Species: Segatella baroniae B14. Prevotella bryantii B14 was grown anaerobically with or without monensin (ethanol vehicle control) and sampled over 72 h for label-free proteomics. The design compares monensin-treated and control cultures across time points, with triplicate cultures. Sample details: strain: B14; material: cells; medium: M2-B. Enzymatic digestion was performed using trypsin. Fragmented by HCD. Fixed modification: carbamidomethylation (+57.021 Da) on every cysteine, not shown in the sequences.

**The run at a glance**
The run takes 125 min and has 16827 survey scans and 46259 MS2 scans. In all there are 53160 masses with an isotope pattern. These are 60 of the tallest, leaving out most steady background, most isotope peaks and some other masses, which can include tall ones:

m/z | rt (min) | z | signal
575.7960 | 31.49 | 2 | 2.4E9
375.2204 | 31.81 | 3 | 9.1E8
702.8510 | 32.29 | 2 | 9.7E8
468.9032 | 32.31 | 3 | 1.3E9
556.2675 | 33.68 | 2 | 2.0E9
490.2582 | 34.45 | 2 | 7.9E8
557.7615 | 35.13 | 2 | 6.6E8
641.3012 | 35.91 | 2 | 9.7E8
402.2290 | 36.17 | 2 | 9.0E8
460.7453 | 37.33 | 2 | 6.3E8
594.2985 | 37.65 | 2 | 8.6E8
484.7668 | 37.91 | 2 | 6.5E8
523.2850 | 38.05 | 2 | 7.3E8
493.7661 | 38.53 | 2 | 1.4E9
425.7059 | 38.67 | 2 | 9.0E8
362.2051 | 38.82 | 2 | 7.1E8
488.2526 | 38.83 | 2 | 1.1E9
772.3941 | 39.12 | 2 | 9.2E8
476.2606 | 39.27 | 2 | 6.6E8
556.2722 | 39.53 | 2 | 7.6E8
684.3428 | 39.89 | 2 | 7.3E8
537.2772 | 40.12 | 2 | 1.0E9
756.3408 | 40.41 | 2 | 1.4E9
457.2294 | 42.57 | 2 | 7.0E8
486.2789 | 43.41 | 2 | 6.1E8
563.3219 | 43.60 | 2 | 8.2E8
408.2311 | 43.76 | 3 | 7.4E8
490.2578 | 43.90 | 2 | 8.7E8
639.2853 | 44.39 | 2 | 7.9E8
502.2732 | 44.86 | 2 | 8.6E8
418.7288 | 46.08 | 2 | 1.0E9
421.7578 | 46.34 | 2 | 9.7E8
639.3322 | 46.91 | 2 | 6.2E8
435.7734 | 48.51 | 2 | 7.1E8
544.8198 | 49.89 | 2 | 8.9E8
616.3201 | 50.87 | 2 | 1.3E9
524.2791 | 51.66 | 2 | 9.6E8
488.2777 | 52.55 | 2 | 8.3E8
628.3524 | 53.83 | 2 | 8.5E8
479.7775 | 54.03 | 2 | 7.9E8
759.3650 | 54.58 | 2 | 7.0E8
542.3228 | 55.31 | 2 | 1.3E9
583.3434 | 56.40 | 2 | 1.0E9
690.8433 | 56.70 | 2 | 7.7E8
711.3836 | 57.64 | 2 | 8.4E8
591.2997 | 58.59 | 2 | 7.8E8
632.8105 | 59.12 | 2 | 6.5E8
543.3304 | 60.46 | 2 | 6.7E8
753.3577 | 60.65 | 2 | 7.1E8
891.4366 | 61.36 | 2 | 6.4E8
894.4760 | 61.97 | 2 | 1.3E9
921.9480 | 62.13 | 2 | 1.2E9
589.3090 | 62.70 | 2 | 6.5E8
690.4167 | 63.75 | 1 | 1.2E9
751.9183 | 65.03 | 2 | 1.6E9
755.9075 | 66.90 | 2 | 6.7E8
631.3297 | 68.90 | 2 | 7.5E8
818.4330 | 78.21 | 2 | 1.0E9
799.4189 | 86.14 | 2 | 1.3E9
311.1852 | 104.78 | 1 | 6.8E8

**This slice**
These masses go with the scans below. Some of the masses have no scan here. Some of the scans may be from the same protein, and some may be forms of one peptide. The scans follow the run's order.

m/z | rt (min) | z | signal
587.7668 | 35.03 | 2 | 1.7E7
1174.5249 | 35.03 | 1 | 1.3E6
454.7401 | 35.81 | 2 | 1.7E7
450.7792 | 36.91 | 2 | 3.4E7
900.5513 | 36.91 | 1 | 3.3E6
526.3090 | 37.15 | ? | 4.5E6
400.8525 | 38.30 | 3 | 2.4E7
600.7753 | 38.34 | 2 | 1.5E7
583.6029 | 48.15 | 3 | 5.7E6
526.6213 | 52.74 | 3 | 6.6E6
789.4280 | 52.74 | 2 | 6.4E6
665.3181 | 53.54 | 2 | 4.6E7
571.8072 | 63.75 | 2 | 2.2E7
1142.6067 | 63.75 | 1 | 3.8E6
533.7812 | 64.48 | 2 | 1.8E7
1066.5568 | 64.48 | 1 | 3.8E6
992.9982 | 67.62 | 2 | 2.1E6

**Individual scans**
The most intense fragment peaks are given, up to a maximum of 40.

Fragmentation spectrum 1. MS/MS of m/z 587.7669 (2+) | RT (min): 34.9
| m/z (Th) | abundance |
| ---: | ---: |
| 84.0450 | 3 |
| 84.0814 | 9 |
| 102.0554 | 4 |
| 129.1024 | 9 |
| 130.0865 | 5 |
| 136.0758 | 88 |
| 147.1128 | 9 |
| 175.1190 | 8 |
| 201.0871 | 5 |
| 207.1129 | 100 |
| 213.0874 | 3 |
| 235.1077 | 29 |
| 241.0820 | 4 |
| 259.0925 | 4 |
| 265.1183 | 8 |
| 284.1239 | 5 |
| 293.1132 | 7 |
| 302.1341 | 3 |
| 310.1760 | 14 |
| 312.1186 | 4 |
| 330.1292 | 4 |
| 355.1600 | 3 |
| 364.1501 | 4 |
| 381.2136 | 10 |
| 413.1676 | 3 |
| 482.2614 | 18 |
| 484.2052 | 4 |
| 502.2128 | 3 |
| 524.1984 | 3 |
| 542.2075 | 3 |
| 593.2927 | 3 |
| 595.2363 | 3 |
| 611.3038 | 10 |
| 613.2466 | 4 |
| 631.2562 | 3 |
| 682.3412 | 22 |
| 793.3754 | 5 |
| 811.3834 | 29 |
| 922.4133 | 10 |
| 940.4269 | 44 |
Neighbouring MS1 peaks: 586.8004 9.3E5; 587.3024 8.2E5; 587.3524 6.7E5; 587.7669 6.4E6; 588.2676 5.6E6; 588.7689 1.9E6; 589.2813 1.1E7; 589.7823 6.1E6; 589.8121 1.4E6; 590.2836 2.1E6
Best match: AYEEAETAYK - 99%
Assignments: {"y1": 147.1128, "y2": 310.1760, "y3": 381.2136, "y4": 482.2614, "y5": 611.3038, "y6": 682.3412, "y7": 811.3834, "y8": 940.4269, "b2": 235.1077, "b3": 364.1501, "y1-18": 129.1024, "y1-17": 130.0865, "y5-18": 593.2927, "y7-18": 793.3754, "y8-18": 922.4133, "a2": 207.1129, "internal EA": 201.0871, "internal EE-18": 241.0820, "internal EE": 259.0925, "internal YE-28": 265.1183, "internal AET-18": 284.1239, "internal YE": 293.1132, "internal AET": 302.1341, "internal EEA-18": 312.1186, "internal EEA": 330.1292, "imm E-18": 84.0450, "imm K-17": 84.0814, "imm E": 102.0554, "imm Y": 136.0758}

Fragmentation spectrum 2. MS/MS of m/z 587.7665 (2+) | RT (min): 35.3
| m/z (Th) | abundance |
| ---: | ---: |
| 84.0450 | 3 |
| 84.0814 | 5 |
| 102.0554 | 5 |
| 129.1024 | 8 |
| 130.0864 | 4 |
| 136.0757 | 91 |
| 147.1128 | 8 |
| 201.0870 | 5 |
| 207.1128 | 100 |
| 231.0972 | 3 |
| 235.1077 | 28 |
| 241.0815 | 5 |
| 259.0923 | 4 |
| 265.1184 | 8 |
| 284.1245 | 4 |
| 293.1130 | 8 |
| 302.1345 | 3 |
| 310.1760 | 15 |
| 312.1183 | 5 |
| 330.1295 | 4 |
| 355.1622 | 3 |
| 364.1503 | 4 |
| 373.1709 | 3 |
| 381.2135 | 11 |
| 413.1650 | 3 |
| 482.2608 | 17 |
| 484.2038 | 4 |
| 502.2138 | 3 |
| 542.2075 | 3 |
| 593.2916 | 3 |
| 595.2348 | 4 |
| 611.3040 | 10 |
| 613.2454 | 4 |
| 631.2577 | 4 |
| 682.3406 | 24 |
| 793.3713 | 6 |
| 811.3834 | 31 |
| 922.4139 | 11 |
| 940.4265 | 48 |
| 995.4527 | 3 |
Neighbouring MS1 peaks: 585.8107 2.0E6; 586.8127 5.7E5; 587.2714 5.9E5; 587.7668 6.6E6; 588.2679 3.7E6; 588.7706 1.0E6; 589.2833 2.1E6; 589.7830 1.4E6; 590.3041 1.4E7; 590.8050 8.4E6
Same precursor as scan 1 and at about the same time. Shared peaks include scan 1's y1, y2, y3, y4, y5, y6, y7 and y8.
Best match: AYEEAETAYK - 99%
Assignments: {"y1": 147.1128, "y2": 310.1760, "y3": 381.2135, "y4": 482.2608, "y5": 611.3040, "y6": 682.3406, "y7": 811.3834, "y8": 940.4265, "b2": 235.1077, "b3": 364.1503, "y1-18": 129.1024, "y1-17": 130.0864, "y5-18": 593.2916, "y7-18": 793.3713, "y8-18": 922.4139, "a2": 207.1128, "internal EA": 201.0870, "internal ET": 231.0972, "internal EE-18": 241.0815, "internal EE": 259.0923, "internal YE-28": 265.1184, "internal AET-18": 284.1245, "internal YE": 293.1130, "internal AET": 302.1345, "internal EEA-18": 312.1183, "internal EEA": 330.1295, "internal AETA": 373.1709, "imm E-18": 84.0450, "imm K-17": 84.0814, "imm E": 102.0554, "imm Y": 136.0757}

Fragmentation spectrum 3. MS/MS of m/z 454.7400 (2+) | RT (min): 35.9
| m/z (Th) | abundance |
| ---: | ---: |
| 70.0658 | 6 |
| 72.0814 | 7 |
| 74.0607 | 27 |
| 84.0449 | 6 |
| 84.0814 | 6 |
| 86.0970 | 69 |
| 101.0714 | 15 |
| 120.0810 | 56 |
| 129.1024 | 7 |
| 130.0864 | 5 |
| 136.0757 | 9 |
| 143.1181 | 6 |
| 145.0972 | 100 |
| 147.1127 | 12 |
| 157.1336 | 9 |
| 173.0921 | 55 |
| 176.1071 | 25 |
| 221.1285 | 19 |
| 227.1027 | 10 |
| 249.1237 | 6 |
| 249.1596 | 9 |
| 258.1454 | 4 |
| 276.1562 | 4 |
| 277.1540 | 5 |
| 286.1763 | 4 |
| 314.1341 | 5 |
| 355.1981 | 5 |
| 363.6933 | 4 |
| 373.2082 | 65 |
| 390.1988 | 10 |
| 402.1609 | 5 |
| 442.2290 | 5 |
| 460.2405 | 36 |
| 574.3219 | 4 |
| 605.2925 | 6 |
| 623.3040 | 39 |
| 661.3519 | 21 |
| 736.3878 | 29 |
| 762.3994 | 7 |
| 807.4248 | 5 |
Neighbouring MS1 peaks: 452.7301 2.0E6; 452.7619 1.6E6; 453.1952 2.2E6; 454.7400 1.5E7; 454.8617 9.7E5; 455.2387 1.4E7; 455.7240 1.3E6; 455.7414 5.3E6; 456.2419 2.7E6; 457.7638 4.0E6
Best match: TAIYSPEK - 99%
Assignments: {"y1": 147.1127, "y2": 276.1562, "y3": 373.2082, "y4": 460.2405, "y5": 623.3040, "y6": 736.3878, "y7": 807.4248, "b2": 173.0921, "b3": 286.1763, "y1-18": 129.1024, "y1-17": 130.0864, "y2-18": 258.1454, "y3-18": 355.1981, "y4-18": 442.2290, "y5-18": 605.2925, "a1": 74.0607, "a2": 145.0972, "internal PE": 227.1027, "internal IY-28": 249.1596, "internal IY": 277.1540, "internal SPE": 314.1341, "imm P": 70.0658, "imm E-18": 84.0449, "imm K-17": 84.0814, "imm L/I": 86.0970, "imm Y": 136.0757}

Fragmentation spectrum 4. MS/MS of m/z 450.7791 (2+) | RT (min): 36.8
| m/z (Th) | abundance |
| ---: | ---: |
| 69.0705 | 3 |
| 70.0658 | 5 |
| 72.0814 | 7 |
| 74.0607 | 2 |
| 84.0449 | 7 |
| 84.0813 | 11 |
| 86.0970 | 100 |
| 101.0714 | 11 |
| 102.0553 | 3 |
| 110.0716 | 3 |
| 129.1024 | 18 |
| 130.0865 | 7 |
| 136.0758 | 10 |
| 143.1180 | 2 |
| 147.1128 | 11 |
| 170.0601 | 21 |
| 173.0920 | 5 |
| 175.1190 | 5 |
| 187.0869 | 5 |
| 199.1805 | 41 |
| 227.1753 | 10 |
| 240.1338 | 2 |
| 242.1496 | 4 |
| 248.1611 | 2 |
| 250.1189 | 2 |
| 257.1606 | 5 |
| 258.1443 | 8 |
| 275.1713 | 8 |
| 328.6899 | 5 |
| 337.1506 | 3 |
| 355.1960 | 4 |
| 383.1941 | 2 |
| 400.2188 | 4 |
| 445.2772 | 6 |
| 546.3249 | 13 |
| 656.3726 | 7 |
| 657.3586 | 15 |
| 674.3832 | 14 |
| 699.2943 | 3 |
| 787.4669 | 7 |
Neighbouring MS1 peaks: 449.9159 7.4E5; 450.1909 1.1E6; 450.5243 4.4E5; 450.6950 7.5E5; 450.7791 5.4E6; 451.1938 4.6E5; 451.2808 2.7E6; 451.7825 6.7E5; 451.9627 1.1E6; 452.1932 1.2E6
Best match: ILQTGIQK - 99%
Assignments: {"y1": 147.1128, "y2": 275.1713, "y4": 445.2772, "y5": 546.3249, "y6": 674.3832, "y7": 787.4669, "b2": 227.1753, "y1-18": 129.1024, "y1-17": 130.0865, "y2-18": 257.1606, "y2-17": 258.1443, "y6-18": 656.3726, "y6-17": 657.3586, "y6-18^2": 328.6899, "a2": 199.1805, "internal LQ": 242.1496, "internal LQTG": 400.2188, "imm T": 74.0607, "imm Q-17": 84.0449, "imm K-17": 84.0813, "imm L/I": 86.0970, "imm Q": 101.0714}

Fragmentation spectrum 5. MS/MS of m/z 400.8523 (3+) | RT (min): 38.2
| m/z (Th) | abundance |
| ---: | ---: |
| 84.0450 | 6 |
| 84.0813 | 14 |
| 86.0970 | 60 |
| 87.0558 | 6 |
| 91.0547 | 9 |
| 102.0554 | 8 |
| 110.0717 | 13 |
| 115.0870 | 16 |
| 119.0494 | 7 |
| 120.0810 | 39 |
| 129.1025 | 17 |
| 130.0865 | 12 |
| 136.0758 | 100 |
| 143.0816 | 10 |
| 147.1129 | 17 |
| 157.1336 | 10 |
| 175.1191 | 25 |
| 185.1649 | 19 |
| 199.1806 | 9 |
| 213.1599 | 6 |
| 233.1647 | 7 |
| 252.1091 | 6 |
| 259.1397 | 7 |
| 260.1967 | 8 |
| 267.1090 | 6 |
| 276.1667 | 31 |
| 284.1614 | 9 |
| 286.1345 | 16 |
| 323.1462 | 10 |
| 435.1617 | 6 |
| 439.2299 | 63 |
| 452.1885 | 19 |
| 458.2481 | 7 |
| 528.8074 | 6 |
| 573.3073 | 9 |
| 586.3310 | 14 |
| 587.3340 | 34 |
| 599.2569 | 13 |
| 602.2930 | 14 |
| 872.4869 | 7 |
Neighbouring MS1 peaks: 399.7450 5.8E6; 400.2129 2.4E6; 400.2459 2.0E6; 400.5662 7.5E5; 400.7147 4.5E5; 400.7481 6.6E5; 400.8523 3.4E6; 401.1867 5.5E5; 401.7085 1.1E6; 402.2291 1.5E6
Best match: ANHEFYYTR - 99%
Assignments: {"y1": 175.1191, "y2": 276.1667, "y3": 439.2299, "y4": 602.2930, "b3": 323.1462, "b4": 452.1885, "b5": 599.2569, "y2-17": 259.1397, "b4-17": 435.1617, "internal NH": 252.1091, "internal HE": 267.1090, "imm E-18": 84.0450, "imm N": 87.0558, "imm E": 102.0554, "imm H": 110.0717, "imm F": 120.0810, "imm Y": 136.0758}

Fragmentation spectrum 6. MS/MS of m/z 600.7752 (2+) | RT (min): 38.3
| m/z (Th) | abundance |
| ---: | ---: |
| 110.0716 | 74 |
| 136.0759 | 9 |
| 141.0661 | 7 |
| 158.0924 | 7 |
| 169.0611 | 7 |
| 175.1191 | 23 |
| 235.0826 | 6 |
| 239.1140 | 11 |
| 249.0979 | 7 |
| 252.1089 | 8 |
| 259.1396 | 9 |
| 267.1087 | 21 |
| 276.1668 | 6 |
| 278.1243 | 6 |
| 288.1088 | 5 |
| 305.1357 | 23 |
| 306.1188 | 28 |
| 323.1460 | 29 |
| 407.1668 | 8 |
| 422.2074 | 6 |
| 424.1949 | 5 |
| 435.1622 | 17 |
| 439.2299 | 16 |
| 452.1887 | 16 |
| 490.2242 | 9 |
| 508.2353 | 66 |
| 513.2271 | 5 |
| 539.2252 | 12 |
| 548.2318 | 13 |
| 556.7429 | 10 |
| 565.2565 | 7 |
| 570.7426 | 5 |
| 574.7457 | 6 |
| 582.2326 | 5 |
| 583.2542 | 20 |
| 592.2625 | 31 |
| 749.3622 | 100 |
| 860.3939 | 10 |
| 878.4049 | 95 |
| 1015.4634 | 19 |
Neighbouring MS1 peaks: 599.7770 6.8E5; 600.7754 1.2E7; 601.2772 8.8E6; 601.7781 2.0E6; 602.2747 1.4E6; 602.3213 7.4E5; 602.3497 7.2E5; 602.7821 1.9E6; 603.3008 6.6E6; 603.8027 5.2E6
The same neutral mass as scan 5, at another charge and at about the same time. Recurring here: scan 5's b3, b4, y1, y2 and y3.
Best match: ANHEFYYTR - 99%
Assignments: {"y1": 175.1191, "y2": 276.1668, "y3": 439.2299, "y5": 749.3622, "y6": 878.4049, "y7": 1015.4634, "y7^2": 508.2353, "y8^2": 565.2565, "b3": 323.1460, "b4": 452.1887, "y2-17": 259.1396, "y3-17": 422.2074, "y6-18": 860.3939, "y8-17^2": 556.7429, "b2-17": 169.0611, "b3-18": 305.1357, "b3-17": 306.1188, "b4-17": 435.1622, "b5-17": 582.2326, "a2": 158.0924, "a4": 424.1949, "p-17^2": 592.2625, "internal HE-28": 239.1140, "internal HE-18": 249.0979, "internal NH": 252.1089, "internal HE": 267.1087, "imm H": 110.0716, "imm Y": 136.0759}

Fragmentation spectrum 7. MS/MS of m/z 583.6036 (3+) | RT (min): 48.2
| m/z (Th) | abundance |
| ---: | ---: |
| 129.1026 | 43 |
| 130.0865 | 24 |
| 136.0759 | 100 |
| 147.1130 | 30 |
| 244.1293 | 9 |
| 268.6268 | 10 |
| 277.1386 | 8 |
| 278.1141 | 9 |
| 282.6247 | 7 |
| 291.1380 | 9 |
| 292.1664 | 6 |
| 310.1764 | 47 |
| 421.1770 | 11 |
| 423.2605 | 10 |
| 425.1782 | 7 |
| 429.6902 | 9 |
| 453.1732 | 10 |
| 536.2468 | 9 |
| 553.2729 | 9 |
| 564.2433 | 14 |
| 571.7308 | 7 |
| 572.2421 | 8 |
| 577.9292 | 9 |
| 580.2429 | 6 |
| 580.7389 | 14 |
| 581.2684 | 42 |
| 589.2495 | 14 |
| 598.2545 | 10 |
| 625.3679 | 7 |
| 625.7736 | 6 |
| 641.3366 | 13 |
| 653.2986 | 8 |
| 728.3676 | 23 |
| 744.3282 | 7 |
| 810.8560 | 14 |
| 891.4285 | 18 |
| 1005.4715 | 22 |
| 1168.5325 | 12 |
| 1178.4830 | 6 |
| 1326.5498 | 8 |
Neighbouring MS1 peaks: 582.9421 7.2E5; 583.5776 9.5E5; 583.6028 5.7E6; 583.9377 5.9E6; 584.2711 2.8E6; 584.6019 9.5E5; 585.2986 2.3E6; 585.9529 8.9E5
Best match: KDEAHYNYSSMIYK - 99%
Assignments: {"y1": 147.1130, "y2": 310.1764, "y3": 423.2605, "y5": 641.3366, "y6": 728.3676, "y7": 891.4285, "y8": 1005.4715, "y9": 1168.5325, "y10^2": 653.2986, "y13^2": 810.8560, "b2": 244.1293, "b5": 581.2684, "b5^2": 291.1380, "b6": 744.3282, "b7^2": 429.6902, "b10^2": 598.2545, "b11": 1326.5498, "y1-18": 129.1026, "y1-17": 130.0865, "y2-18": 292.1664, "b5-17": 564.2433, "b5-17^2": 282.6247, "b7-17^2": 421.1770, "b10-17": 1178.4830, "b10-18^2": 589.2495, "a5": 553.2729, "p-17^3": 577.9292, "internal YN": 278.1141, "internal DEAH": 453.1732, "imm Y": 136.0759}

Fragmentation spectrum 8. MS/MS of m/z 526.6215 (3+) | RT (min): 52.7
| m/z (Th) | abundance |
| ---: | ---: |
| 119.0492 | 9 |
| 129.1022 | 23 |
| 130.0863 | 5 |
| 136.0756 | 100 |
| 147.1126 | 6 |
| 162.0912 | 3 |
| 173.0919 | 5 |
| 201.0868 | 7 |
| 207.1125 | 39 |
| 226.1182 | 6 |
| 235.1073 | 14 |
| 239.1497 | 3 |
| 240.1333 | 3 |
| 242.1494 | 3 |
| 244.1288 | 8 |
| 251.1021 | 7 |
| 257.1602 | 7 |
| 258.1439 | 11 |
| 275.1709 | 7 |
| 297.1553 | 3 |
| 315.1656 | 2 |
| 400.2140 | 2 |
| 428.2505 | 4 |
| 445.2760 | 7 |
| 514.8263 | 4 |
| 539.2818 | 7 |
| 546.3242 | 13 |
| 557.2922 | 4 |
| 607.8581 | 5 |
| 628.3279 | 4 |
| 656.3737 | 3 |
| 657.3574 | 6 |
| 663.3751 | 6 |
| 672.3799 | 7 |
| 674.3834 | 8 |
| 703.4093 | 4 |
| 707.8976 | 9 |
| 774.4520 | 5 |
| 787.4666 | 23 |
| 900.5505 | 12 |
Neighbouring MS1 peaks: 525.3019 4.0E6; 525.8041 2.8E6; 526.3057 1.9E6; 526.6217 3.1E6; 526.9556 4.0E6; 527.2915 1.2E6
Compared with scan 4, this peptide measures about 677.30 Da heavier. Recurring here: scan 4's y1, y2, y4, y5, y6 and y7.
Best match: YAEADKILQTGIQK - 99%
Assignments: {"y1": 147.1126, "y2": 275.1709, "y4": 445.2760, "y5": 546.3242, "y6": 674.3834, "y7": 787.4666, "y8": 900.5505, "y9^2": 514.8263, "y11^2": 607.8581, "y12^2": 672.3799, "y13^2": 707.8976, "b2": 235.1073, "y1-18": 129.1022, "y1-17": 130.0863, "y2-18": 257.1602, "y2-17": 258.1439, "y4-17": 428.2505, "y6-18": 656.3737, "y6-17": 657.3574, "y12-18^2": 663.3751, "a2": 207.1125, "internal AE-28": 173.0919, "internal AE": 201.0868, "internal LQ": 242.1494, "internal DK": 244.1288, "internal ADK": 315.1656, "imm Y": 136.0756}

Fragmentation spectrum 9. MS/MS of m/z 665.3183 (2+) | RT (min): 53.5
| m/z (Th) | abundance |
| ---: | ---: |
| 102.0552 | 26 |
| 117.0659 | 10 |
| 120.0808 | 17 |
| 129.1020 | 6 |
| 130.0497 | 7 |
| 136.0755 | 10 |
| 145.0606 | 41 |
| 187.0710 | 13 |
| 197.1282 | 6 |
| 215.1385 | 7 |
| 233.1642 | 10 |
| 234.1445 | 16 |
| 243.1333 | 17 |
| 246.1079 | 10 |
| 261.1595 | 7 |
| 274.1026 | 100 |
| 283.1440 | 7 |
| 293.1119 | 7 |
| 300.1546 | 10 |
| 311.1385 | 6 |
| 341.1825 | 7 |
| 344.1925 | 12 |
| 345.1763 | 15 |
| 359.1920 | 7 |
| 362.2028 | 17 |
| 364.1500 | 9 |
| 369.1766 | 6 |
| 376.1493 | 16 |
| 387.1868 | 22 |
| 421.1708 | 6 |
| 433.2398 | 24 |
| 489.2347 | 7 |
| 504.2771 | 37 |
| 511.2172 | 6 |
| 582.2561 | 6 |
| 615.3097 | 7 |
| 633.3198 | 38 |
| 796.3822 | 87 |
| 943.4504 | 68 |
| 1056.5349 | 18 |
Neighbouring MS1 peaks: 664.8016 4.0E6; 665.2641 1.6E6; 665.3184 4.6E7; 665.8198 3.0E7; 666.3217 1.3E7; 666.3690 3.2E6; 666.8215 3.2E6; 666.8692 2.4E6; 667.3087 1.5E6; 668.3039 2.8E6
Best match: SGELFYEAAQSK - 99%
Assignments: {"y2": 234.1445, "y3": 362.2028, "y4": 433.2398, "y5": 504.2771, "y6": 633.3198, "y7": 796.3822, "y8": 943.4504, "y9": 1056.5349, "b2": 145.0606, "b3": 274.1026, "b4": 387.1868, "y1-18": 129.1020, "y3-18": 344.1925, "y3-17": 345.1763, "y6-18": 615.3097, "b4-18": 369.1766, "a2": 117.0659, "a3": 246.1079, "a4": 359.1920, "internal GE": 187.0710, "internal EL-28": 215.1385, "internal LF-28": 233.1642, "internal EL": 243.1333, "internal LF": 261.1595, "internal FY-28": 283.1440, "internal YE": 293.1119, "internal GEL": 300.1546, "internal FY": 311.1385, "internal YEA": 364.1500, "internal FYEA": 511.2172, "imm E": 102.0552, "imm F": 120.0808, "imm Y": 136.0755}

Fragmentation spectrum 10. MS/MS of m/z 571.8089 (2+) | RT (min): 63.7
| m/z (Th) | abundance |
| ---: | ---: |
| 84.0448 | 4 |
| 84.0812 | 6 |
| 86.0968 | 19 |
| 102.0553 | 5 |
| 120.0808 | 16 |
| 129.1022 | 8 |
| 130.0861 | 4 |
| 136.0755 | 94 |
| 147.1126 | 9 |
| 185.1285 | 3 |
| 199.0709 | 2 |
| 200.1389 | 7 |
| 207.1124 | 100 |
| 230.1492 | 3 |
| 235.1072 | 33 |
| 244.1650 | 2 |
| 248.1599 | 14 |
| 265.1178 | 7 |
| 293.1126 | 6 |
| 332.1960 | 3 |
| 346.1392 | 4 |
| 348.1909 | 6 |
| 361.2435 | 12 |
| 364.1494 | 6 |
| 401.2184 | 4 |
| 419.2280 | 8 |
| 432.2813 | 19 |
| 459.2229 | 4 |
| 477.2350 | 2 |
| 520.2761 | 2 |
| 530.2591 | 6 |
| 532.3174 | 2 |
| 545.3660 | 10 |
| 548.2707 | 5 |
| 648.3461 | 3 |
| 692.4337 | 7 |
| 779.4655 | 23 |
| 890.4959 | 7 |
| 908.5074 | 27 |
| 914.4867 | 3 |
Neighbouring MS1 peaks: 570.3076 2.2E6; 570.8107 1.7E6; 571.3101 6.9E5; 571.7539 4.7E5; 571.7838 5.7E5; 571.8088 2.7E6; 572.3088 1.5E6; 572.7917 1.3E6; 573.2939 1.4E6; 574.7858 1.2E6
Best match: AYESFIALTK - 99%
Assignments: {"y1": 147.1126, "y2": 248.1599, "y3": 361.2435, "y4": 432.2813, "y5": 545.3660, "y6": 692.4337, "y7": 779.4655, "y8": 908.5074, "b2": 235.1072, "b3": 364.1494, "y1-18": 129.1022, "y1-17": 130.0861, "y2-18": 230.1492, "y8-18": 890.4959, "b3-18": 346.1392, "a2": 207.1124, "internal IA": 185.1285, "internal YE-28": 265.1178, "internal YE": 293.1126, "internal FIA": 332.1960, "internal SFI": 348.1909, "internal SFIA": 419.2280, "internal ESFI": 477.2350, "imm E-18": 84.0448, "imm K-17": 84.0812, "imm L/I": 86.0968, "imm E": 102.0553, "imm F": 120.0808, "imm Y": 136.0755}

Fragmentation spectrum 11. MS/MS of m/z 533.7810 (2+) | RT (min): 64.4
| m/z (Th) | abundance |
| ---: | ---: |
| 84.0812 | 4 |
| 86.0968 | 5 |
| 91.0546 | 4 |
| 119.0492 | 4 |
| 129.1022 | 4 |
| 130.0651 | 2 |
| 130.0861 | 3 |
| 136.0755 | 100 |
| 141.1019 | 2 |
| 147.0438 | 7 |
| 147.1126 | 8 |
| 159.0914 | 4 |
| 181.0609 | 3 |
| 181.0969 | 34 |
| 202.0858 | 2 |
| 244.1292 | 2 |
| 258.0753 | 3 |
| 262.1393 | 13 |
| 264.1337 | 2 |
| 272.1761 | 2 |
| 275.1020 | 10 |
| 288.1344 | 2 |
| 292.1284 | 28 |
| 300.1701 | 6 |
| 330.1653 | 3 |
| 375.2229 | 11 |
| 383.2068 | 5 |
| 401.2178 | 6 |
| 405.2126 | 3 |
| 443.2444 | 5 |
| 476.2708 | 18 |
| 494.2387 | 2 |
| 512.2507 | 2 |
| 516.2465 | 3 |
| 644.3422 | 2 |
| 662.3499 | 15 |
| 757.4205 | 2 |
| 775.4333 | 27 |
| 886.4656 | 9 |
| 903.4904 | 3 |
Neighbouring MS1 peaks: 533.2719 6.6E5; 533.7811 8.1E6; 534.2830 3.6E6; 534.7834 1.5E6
Best match: YQLWTLDK - 99%
Assignments: {"y1": 147.1126, "y2": 262.1393, "y3": 375.2229, "y4": 476.2708, "y5": 662.3499, "y6": 775.4333, "y7": 903.4904, "b2": 292.1284, "b3": 405.2126, "y1-18": 129.1022, "y1-17": 130.0861, "y2-18": 244.1292, "y5-18": 644.3422, "y6-18": 757.4205, "y7-17": 886.4656, "y7-18^2": 443.2444, "b2-17": 275.1020, "a2": 264.1337, "internal LW-28": 272.1761, "internal WT": 288.1344, "internal LW": 300.1701, "internal TLD": 330.1653, "internal LWT-18": 383.2068, "internal LWT": 401.2178, "internal WTLD": 516.2465, "imm K-17": 84.0812, "imm L/I": 86.0968, "imm Y": 136.0755, "imm W": 159.0914}

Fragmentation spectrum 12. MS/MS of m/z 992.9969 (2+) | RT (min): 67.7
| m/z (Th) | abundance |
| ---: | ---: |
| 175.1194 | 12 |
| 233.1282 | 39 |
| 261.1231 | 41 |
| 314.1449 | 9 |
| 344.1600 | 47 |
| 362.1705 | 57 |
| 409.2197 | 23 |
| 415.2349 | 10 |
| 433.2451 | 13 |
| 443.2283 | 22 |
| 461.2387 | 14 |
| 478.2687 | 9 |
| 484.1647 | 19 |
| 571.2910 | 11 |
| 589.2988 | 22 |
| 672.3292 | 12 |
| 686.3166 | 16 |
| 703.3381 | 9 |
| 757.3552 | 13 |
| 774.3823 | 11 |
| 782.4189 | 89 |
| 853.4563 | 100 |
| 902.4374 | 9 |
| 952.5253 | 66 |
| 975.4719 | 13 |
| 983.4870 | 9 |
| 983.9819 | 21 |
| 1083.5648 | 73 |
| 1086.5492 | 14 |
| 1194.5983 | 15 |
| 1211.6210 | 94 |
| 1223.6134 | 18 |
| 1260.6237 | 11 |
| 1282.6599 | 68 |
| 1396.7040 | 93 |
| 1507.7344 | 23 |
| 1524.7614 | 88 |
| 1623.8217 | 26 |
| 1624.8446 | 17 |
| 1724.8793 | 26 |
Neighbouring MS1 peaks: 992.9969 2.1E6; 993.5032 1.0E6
Best match: PYTVQNAQMVAPYIYAR - 99%
Assignments: {"y1": 175.1194, "y3": 409.2197, "y6": 782.4189, "y7": 853.4563, "y8": 952.5253, "y9": 1083.5648, "y10": 1211.6210, "y11": 1282.6599, "y12": 1396.7040, "y13": 1524.7614, "y14": 1623.8217, "y15": 1724.8793, "b2": 261.1231, "b3": 362.1705, "b4": 461.2387, "b5": 589.2988, "b6": 703.3381, "b7": 774.3823, "b8": 902.4374, "y10-17": 1194.5983, "y13-17": 1507.7344, "b3-18": 344.1600, "b4-18": 443.2283, "b5-18": 571.2910, "b6-17": 686.3166, "b7-17": 757.3552, "a2": 233.1282, "a4": 433.2451, "internal QNA": 314.1449}

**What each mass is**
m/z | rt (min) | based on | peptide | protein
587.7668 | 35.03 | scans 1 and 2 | AYEEAETAYK | Tetratricopeptide repeat domain protein (D8DYV1)
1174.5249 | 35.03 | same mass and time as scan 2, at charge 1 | AYEEAETAYK | Tetratricopeptide repeat domain protein (D8DYV1)
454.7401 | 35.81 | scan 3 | TAIYSPEK | Tetratricopeptide repeat domain protein (D8DYV1)
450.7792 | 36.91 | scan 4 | ILQTGIQK | Tetratricopeptide repeat domain protein (D8DYV1)
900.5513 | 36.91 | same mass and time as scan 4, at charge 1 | ILQTGIQK | Tetratricopeptide repeat domain protein (D8DYV1)
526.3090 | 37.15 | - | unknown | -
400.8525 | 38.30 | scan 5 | ANHEFYYTR | Tetratricopeptide repeat domain protein (D8DYV1)
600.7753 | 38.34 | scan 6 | ANHEFYYTR | Tetratricopeptide repeat domain protein (D8DYV1)
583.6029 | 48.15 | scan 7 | KDEAHYNYSSMIYK | Tetratricopeptide repeat domain protein (D8DYV1)
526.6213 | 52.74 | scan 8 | YAEADKILQTGIQK | Tetratricopeptide repeat domain protein (D8DYV1)
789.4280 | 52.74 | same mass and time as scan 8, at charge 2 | YAEADKILQTGIQK | Tetratricopeptide repeat domain protein (D8DYV1)
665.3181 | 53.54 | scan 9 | SGELFYEAAQSK | Tetratricopeptide repeat domain protein (D8DYV1)
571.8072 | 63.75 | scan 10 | AYESFIALTK | Tetratricopeptide repeat domain protein (D8DYV1)
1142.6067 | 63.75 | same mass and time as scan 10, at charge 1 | AYESFIALTK | Tetratricopeptide repeat domain protein (D8DYV1)
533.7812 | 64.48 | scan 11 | YQLWTLDK | Tetratricopeptide repeat domain protein (D8DYV1)
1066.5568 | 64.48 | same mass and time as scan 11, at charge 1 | YQLWTLDK | Tetratricopeptide repeat domain protein (D8DYV1)
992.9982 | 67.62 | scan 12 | PYTVQNAQMVAPYIYAR | Tetratricopeptide repeat domain protein (D8DYV1)

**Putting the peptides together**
- Scans 1, 2, 3, 4, 5, 6, 7, 8, 9, 10, 11 and 12: 10 peptides of Tetratricopeptide repeat domain protein (PBR_2596, D8DYV1, Segatella baroniae). These scans cover residues 272-285, 289-328, 352-361, 366-377, 401-417 and 445-453 of its 557 residues.